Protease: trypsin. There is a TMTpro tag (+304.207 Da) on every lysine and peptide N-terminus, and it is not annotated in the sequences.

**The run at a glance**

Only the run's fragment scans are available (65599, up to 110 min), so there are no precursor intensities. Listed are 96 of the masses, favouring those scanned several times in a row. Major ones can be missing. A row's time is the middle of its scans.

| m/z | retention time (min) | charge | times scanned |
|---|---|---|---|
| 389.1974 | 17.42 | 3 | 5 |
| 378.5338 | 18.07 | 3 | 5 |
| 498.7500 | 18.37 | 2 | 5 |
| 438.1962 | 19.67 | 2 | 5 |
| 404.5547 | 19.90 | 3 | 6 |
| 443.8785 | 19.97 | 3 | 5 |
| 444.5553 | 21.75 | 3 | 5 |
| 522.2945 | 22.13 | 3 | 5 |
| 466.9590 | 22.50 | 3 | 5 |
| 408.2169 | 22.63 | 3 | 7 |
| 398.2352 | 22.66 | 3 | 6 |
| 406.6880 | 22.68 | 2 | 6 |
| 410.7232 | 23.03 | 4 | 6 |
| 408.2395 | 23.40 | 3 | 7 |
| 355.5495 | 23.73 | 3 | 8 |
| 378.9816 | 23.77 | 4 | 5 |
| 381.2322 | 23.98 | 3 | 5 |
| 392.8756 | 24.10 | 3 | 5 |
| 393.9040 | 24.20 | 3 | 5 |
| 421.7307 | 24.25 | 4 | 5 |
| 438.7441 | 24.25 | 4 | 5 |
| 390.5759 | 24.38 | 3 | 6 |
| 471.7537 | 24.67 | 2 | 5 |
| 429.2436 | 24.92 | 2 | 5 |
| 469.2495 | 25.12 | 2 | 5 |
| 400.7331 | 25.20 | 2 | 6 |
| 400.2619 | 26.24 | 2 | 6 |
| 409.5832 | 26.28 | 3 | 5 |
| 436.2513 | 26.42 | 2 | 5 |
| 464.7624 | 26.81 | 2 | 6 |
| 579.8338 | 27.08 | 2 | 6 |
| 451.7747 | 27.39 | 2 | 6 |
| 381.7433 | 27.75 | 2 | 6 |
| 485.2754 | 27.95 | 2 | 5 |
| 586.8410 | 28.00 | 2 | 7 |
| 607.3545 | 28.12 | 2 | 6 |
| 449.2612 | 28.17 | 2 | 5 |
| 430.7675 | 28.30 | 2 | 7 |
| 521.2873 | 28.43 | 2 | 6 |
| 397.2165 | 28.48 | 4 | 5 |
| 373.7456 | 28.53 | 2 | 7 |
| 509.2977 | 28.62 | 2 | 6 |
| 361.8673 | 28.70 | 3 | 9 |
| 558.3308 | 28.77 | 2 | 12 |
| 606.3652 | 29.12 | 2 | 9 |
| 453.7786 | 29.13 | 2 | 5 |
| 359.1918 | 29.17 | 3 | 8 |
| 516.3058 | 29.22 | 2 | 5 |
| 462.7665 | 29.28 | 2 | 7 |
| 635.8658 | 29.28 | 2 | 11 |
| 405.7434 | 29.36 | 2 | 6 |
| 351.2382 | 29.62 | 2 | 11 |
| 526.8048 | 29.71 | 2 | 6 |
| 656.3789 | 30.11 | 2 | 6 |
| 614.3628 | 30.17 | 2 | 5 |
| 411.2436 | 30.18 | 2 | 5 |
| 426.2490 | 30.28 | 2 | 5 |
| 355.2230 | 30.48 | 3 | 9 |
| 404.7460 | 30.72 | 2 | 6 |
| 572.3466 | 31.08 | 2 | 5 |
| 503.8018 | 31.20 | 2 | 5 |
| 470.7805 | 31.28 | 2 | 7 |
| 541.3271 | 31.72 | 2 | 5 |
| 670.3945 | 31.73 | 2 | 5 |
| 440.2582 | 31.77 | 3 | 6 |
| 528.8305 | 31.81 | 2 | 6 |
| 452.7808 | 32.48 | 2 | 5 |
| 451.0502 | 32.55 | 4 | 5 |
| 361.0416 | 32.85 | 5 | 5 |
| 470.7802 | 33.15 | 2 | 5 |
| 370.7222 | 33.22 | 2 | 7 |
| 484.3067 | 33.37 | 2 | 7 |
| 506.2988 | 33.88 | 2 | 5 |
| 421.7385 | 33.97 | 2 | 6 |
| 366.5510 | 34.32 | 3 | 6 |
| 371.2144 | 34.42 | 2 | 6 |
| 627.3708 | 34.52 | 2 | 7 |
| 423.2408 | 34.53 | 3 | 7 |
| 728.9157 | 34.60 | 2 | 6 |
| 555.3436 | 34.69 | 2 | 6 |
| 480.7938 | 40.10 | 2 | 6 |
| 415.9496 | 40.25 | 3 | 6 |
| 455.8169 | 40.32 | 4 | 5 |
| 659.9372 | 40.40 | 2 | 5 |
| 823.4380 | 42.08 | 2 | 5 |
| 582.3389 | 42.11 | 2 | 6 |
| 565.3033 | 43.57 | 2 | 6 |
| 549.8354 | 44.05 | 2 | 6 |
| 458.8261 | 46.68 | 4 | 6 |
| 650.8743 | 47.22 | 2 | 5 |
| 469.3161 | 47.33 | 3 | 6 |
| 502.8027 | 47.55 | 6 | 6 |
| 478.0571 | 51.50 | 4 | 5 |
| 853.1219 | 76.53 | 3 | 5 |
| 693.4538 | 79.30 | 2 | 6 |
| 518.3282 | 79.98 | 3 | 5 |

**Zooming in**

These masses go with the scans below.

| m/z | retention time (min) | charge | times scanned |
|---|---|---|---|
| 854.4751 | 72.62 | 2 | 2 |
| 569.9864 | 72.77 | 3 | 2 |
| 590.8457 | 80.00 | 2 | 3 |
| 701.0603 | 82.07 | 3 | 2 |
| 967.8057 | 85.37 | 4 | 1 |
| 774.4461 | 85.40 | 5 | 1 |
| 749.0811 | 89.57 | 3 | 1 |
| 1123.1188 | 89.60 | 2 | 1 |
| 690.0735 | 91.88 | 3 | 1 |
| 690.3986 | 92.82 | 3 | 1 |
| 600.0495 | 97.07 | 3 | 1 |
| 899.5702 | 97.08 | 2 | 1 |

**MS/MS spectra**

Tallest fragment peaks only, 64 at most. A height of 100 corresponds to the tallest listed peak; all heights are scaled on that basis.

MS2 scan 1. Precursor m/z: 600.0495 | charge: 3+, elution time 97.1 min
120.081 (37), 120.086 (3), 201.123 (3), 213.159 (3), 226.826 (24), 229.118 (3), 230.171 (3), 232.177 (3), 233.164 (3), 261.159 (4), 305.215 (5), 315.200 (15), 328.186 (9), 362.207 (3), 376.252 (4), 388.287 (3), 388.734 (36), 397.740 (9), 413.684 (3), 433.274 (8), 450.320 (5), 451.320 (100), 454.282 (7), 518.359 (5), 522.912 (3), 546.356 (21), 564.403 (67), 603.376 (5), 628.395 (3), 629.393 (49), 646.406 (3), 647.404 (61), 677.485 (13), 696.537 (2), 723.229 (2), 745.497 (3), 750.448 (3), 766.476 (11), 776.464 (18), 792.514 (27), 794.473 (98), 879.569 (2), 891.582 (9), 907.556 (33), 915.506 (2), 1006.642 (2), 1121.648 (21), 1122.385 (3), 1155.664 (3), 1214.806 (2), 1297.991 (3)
Fragment matches: y1 at 451.320, y2 at 564.403, y3 at 677.485, y4 at 792.514, y5 at 891.582, b1 at 376.252, b2 at 433.274, b3 at 546.356, b4 at 647.404, b5 at 794.473, b6 at 907.556, b8 at 1121.648, b4-H2O at 629.393, b5-H2O at 776.464, a3 at 518.359, a5 at 766.476, internal DL-CO at 201.123, internal LV at 213.159, internal DL at 229.118, internal FL-CO at 233.164, internal FL at 261.159, internal LVD at 328.186, internal LTF at 362.207, imm. F at 120.081, intact tag at 305.215
ID: AGLTFLVDLIK - almost certain

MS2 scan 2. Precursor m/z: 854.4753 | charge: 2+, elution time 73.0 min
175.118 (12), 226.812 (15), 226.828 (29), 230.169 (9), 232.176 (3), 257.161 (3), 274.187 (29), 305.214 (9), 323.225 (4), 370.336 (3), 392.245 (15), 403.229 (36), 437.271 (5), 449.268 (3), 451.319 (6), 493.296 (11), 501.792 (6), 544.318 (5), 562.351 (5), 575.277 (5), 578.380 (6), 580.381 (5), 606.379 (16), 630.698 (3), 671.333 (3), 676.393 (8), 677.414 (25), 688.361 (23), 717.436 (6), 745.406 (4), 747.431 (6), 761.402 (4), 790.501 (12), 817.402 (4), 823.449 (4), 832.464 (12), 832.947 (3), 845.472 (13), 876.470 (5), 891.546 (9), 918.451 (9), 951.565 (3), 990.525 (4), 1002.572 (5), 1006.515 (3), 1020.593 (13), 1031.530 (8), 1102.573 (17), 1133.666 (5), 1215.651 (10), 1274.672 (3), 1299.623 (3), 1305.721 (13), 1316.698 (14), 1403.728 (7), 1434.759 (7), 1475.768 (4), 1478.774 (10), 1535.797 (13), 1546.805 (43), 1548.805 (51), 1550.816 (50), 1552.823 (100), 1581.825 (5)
Fragment matches: y1 at 175.118, y2 at 274.187, y3 at 403.229, y5 at 575.277, y6 at 688.361, y7 at 817.402, y8 at 918.451, y9 at 1031.530, y10 at 1102.573, y11 at 1215.651, y12 at 1316.698, b1 at 392.245, b2 at 493.296, b3 at 606.379, b4 at 677.414, b5 at 790.501, b6 at 891.546, b7 at 1020.593, b8 at 1133.666, b10 at 1305.721, b11 at 1434.759, y2-NH3 at 257.161, y6-NH3 at 671.333, b7-H2O at 1002.572, a3 at 578.380, p-H2O++ at 845.472, intact tag at 305.214
ID: STIALTELGDEVR - almost certain

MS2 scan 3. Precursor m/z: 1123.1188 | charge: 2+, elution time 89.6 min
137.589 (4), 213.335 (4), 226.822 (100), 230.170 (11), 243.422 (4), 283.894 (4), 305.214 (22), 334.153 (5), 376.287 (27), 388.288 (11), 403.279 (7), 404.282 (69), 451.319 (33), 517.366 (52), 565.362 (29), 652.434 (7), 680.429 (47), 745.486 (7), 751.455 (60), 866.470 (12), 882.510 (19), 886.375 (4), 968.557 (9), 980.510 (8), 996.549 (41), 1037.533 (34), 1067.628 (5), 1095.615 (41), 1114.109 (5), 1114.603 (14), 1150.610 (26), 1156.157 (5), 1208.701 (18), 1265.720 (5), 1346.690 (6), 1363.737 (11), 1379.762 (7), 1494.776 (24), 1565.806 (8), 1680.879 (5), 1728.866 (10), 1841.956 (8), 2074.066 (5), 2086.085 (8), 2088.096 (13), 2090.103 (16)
Fragment matches: y1 at 451.319, y2 at 565.362, y4 at 866.470, y5 at 980.510, y6 at 1037.533, y7 at 1150.610, y9 at 1363.737, y11 at 1565.806, y12 at 1728.866, y13 at 1841.956, b1 at 404.282, b2 at 517.366, b3 at 680.429, b5 at 882.510, b6 at 996.549, b7 at 1095.615, b8 at 1208.701, b9 at 1265.720, b10 at 1379.762, b11 at 1494.776, b12 at 1680.879, y9-NH3 at 1346.690, a1 at 376.287, a3 at 652.434, a6 at 968.557, a7 at 1067.628, p-H2O++ at 1114.109, p-NH3++ at 1114.603, intact tag at 305.214
ID: VLYAMNVLGNDWNK - almost certain

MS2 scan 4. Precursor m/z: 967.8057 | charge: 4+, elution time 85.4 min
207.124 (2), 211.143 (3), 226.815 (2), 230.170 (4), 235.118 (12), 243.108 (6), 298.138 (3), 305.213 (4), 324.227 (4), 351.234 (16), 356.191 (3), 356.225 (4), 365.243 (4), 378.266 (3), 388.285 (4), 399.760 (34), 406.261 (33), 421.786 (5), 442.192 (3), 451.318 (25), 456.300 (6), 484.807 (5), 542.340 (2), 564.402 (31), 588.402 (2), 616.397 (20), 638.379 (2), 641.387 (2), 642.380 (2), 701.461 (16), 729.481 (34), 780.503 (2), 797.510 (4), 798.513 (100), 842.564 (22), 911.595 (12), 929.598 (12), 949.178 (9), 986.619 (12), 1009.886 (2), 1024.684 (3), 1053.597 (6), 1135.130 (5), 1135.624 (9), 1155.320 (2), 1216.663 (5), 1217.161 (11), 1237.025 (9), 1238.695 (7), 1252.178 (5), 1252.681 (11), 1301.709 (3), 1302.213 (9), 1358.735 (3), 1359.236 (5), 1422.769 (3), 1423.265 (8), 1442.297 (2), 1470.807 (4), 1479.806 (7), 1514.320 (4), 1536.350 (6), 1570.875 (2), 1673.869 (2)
Fragment matches: y1 at 451.318, y2 at 564.402, y3 at 701.461, y3++ at 351.234, y4 at 798.513, y4++ at 399.760, y5 at 911.595, y5++ at 456.300, y6 at 1024.684, b1 at 406.261, b3 at 616.397, b4 at 729.481, b5 at 842.564, b6 at 929.598, b7 at 986.619, b15++ at 1053.597, b16++ at 1135.130, b17++ at 1216.663, b18++ at 1252.178, b19++ at 1301.709, b20++ at 1358.735, b21++ at 1422.769, y4-H2O at 780.503, a1 at 378.266, a3 at 588.402, internal PH-CO at 207.124, internal PL at 211.143, internal PH at 235.118, internal NQ at 243.108, internal PAE at 298.138, internal PLI at 324.227, internal NQI at 356.191, intact tag at 305.213, b16++ isotope at 1135.624, b17++ isotope at 1217.161, b18++ isotope at 1252.681, b19++ isotope at 1302.213, b20++ isotope at 1359.236, b21++ isotope at 1423.265
ID: TPLIISGPAESSTDKYYAVNQIIPHLK - almost certain

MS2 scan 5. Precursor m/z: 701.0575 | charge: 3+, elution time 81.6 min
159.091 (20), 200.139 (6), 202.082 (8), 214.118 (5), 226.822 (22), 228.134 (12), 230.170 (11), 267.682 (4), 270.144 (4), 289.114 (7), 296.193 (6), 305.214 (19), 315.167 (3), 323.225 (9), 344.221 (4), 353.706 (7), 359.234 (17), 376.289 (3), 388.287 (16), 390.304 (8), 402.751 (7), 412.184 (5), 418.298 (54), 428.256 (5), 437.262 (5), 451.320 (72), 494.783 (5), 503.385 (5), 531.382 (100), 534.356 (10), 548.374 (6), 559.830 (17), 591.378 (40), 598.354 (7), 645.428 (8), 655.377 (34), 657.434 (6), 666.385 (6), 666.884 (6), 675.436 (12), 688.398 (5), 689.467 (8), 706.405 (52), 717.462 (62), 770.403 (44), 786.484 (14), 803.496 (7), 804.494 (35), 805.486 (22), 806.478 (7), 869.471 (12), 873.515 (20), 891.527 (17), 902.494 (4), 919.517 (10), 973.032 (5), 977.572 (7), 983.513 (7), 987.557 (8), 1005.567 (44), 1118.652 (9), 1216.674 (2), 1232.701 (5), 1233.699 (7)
Fragment matches: y1 at 451.320, y2 at 598.354, y3 at 655.377, y4 at 770.403, y5 at 869.471, y6 at 983.513, b1 at 418.298, b2 at 531.382, b3 at 717.462, b4 at 804.494, b5 at 891.527, b6 at 1005.567, b7 at 1118.652, b8 at 1232.701, y2-CH4SO at 534.356, y3-CH4SO at 591.378, y4-CH4SO at 706.405, y6-CH4SO at 919.517, b4-H2O at 786.484, b5-H2O at 873.515, b6-H2O at 987.557, a1 at 390.304, a2 at 503.385, a3 at 689.467, a6 at 977.572, internal NL-CO at 200.139, internal SN at 202.082, internal NV at 214.118, internal NL at 228.134, internal SSN at 289.114, internal SNL at 315.167, imm. W at 159.091, intact tag at 305.214, b8 isotope at 1233.699
ID: LLWSSNLNVDGM[Oxidation]K - almost certain

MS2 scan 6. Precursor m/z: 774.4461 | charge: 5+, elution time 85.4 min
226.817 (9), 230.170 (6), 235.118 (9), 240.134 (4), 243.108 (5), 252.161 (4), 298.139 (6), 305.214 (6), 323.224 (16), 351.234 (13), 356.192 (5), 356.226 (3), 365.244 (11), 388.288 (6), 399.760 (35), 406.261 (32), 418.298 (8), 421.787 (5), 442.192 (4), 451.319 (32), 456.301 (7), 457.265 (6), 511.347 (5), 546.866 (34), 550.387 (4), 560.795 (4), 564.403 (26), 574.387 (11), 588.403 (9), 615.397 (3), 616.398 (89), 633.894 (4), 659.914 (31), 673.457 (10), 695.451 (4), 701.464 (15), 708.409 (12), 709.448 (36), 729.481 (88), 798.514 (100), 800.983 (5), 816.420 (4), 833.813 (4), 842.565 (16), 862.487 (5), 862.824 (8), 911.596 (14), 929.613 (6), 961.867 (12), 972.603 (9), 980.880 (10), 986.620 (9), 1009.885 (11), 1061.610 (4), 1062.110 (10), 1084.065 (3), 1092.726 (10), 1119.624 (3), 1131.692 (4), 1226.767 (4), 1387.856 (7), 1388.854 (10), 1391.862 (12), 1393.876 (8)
The same neutral mass as scan 4, at another charge and at about the same time. Recurring here: scan 4's y1, y2, y3, y3++, y4, y4++, y5 and y5++.
Fragment matches: y1 at 451.319, y2 at 564.403, y3 at 701.464, y3++ at 351.234, y4 at 798.514, y4++ at 399.760, y5 at 911.596, y5++ at 456.301, y8++ at 633.894, y17+++ at 862.487, b1 at 406.261, b3 at 616.398, b4 at 729.481, b5 at 842.565, b7 at 986.620, a3 at 588.403, internal PH at 235.118, internal NQ at 243.108, internal PAE at 298.139, internal NQI at 356.192, intact tag at 305.214, y17+++ isotope at 862.824
ID: TPLIISGPAESSTDKYYAVNQIIPHLK - almost certain

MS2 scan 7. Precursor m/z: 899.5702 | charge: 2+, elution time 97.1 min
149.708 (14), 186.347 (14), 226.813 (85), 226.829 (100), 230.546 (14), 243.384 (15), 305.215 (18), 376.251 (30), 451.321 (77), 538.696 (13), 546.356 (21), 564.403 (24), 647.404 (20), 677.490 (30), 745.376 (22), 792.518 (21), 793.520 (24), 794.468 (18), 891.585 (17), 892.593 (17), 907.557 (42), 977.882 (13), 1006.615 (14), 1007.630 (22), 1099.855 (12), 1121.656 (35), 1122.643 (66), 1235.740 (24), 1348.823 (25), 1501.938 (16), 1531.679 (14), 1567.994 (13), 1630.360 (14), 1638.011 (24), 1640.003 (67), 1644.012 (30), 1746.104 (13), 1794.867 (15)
Same neutral mass as scan 1, in a different charge state and at about the same time. Recurring here: scan 1's b5, b6, b8, y1, y2, y3, y4 and y5.
Fragment matches: y1 at 451.321, y2 at 564.403, y3 at 677.490, y4 at 792.518, y5 at 891.585, b1 at 376.251, b3 at 546.356, b4 at 647.404, b5 at 794.468, b6 at 907.557, b7 at 1006.615, b8 at 1121.656, y8-NH3 at 1235.740, y9-NH3 at 1348.823, intact tag at 305.215, y5 isotope at 892.593
ID: AGLTFLVDLIK - almost certain

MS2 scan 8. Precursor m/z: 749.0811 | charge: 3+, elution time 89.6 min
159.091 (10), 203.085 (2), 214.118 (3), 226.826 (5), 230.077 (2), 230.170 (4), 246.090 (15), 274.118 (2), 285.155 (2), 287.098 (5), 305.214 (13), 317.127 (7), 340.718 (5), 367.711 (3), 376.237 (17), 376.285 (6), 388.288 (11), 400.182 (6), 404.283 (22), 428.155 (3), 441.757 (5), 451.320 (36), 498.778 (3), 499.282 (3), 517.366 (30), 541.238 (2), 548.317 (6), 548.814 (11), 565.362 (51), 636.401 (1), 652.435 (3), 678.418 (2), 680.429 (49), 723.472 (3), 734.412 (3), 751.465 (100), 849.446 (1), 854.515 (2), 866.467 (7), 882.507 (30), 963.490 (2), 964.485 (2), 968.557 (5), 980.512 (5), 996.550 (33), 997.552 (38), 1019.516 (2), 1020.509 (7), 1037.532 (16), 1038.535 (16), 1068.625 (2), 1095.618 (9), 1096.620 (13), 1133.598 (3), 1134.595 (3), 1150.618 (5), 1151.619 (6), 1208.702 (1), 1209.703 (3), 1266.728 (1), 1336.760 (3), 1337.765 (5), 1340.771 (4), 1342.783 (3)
The same neutral mass as scan 3, at another charge and at about the same time. The peaks in common include that scan's b7, b8, y1, y2, y4, y5, y6 and y7.
Fragment matches: y1 at 451.320, y2 at 565.362, y4 at 866.467, y5 at 980.512, y6 at 1037.532, y7 at 1150.618, b1 at 404.283, b2 at 517.366, b3 at 680.429, b4 at 751.465, b5 at 882.507, b6 at 996.550, b7 at 1095.618, b8 at 1208.702, y3-NH3 at 734.412, y3-NH3++ at 367.711, y4-NH3 at 849.446, y5-NH3 at 963.490, y6-H2O at 1019.516, y6-NH3 at 1020.509, y7-NH3 at 1133.598, a1 at 376.285, a3 at 652.435, a4 at 723.472, a5 at 854.515, a6 at 968.557, internal AM at 203.085, internal NV at 214.118, internal ND at 230.077, internal MN at 246.090, internal LGN at 285.155, internal GND at 287.098, internal AMN at 317.127, internal LGND at 400.182, imm. W at 159.091, intact tag at 305.214, y5-NH3 isotope at 964.485, b6 isotope at 997.552, y6 isotope at 1038.535, b7 isotope at 1096.620, y7-NH3 isotope at 1134.595, y7 isotope at 1151.619
ID: VLYAMNVLGNDWNK - almost certain

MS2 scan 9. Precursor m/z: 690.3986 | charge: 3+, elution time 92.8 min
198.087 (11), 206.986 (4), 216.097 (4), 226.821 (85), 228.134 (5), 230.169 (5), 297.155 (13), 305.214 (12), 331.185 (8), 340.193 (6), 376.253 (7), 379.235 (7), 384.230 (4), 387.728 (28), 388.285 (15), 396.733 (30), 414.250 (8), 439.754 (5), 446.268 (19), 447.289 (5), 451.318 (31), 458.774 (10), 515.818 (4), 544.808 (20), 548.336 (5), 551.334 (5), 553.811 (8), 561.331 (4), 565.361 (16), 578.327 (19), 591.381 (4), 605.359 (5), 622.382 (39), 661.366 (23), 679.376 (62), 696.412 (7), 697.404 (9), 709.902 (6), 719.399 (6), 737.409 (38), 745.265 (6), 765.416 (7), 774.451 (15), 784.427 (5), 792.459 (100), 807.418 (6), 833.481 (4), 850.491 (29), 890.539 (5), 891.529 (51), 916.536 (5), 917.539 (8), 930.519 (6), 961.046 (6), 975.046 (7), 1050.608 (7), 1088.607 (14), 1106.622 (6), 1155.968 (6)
Fragment matches: y1 at 451.318, y2 at 565.361, y3 at 622.382, y4 at 737.409, y5 at 850.491, y7 at 1050.608, b1 at 376.253, b2 at 447.289, b3 at 578.327, b4 at 679.376, b5 at 792.459, b6 at 891.529, b8 at 1106.622, y2-NH3 at 548.336, y3-NH3 at 605.359, y4-H2O at 719.399, b4-H2O at 661.366, b5-H2O at 774.451, b8-H2O at 1088.607, internal QS-H2O at 198.087, internal QS at 216.097, internal VQ at 228.134, intact tag at 305.214
ID: AAMTLVQSLLN[Deamidated]GNK - almost certain

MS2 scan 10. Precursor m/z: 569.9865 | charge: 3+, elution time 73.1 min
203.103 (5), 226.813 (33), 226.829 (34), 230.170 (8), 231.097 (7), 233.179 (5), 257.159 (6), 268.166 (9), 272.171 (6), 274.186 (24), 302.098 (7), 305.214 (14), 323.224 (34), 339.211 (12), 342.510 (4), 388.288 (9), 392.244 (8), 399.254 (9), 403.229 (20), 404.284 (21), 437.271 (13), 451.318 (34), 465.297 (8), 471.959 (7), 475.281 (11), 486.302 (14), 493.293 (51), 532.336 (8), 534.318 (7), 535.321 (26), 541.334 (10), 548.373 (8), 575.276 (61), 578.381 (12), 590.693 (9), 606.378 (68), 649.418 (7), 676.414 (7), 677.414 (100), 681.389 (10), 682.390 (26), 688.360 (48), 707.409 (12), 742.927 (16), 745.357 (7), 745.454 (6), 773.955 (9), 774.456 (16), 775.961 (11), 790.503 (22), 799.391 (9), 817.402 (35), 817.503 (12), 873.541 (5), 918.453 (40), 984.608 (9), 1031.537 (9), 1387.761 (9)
Same neutral mass as scan 2, at another charge and at about the same time. Recurring here: scan 2's b5, y2, y3, y5, y6, y7, y8 and y9.
Fragment matches: y2 at 274.186, y3 at 403.229, y5 at 575.276, y6 at 688.360, y7 at 817.402, y8 at 918.453, y9 at 1031.537, b1 at 392.244, b2 at 493.293, b3 at 606.378, b4 at 677.414, b5 at 790.503, y2-NH3 at 257.159, y7-H2O at 799.391, b2-H2O at 475.281, b6-H2O at 873.541, a2 at 465.297, a3 at 578.381, a4 at 649.418, internal TE-CO at 203.103, internal TE at 231.097, internal GDE at 302.098, intact tag at 305.214
ID: STIALTELGDEVR - almost certain

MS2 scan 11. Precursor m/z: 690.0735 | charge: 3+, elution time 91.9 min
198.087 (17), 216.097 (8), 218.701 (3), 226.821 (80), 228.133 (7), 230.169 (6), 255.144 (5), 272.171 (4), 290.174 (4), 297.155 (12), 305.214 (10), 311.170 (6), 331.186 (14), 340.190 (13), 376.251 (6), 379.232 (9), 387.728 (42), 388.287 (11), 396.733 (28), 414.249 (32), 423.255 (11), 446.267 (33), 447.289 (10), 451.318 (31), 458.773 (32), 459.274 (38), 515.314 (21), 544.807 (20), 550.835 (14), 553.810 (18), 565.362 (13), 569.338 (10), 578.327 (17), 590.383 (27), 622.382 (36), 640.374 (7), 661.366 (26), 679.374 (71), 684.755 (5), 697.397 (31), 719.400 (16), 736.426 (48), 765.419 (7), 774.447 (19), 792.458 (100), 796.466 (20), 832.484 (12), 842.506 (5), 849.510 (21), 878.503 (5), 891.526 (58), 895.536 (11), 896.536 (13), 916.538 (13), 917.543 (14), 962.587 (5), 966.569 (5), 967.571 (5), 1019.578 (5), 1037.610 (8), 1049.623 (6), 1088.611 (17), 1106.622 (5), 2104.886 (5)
Against scan 9, this peptide measures about 0.98 Da lighter. Recurring here: that scan's b3, b4, b5, b6, b8, y1, y2 and y3. Moved by the same mass: scan 9's y4 to 736.426, y5 to 849.510, y7 to 1049.623.
Fragment matches: y1 at 451.318, y2 at 565.362, y3 at 622.382, y4 at 736.426, y5 at 849.510, y6 at 962.587, y7 at 1049.623, b1 at 376.251, b2 at 447.289, b3 at 578.327, b4 at 679.374, b5 at 792.458, b6 at 891.526, b7 at 1019.578, b8 at 1106.622, y4-NH3 at 719.400, y5-NH3 at 832.484, b4-H2O at 661.366, b5-H2O at 774.447, b8-H2O at 1088.611, internal QS-H2O at 198.087, internal QS at 216.097, internal VQ at 228.133, intact tag at 305.214
ID: AAMTLVQSLLNGNK - almost certain
Likely interfering peptide: ALTPSAALAAVVGASPLPR [z=3] - y2 at 272.171, y5 at 569.338, b3 at 590.383, y6 at 640.374, y7 at 697.397, y8 at 796.466, y9 at 895.536, b7 at 916.538, y10 at 966.569, y11 at 1037.610

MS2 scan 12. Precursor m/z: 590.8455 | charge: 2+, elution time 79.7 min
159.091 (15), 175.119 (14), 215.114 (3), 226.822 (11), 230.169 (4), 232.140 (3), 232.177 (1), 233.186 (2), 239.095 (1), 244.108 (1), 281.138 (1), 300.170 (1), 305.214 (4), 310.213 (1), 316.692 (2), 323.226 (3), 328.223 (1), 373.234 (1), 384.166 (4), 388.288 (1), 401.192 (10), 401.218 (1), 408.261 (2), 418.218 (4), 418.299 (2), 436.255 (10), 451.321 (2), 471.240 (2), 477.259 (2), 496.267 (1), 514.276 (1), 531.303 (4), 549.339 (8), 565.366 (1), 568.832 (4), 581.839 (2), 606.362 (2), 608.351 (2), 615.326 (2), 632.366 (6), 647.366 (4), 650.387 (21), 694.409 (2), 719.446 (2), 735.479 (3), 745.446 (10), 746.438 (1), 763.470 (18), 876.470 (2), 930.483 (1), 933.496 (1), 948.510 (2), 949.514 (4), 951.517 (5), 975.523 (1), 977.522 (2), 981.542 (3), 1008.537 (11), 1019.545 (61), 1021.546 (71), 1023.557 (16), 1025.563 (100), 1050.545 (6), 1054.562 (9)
Fragment matches: y1 at 175.119, y2 at 232.140, y3 at 418.218, y4 at 531.303, b1 at 436.255, b2 at 549.339, b3 at 650.387, b4 at 763.470, y2-NH3 at 215.114, y3-NH3 at 401.192, y4-NH3 at 514.276, y5-NH3 at 615.326, a1 at 408.261, a4 at 735.479, p-H2O++ at 581.839, internal ITL-H2O at 310.213, internal ITL at 328.223, internal TLW at 401.218, imm. W at 159.091, intact tag at 305.214
ID: MITLWGR - almost certain

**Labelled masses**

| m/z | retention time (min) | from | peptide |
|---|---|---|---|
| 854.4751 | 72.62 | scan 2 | STIALTELGDEVR |
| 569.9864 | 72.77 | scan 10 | STIALTELGDEVR |
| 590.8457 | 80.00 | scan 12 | MITLWGR |
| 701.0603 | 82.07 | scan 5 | LLWSSNLNVDGM[Oxidation]K |
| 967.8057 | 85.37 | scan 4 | TPLIISGPAESSTDKYYAVNQIIPHLK |
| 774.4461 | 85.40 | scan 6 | TPLIISGPAESSTDKYYAVNQIIPHLK |
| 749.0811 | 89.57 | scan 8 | VLYAMNVLGNDWNK |
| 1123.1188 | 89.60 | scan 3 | VLYAMNVLGNDWNK |
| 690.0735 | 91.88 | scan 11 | AAMTLVQSLLNGNK |
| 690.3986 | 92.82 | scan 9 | AAMTLVQSLLN[Deamidated]GNK |
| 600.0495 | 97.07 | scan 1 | AGLTFLVDLIK |
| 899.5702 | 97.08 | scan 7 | AGLTFLVDLIK |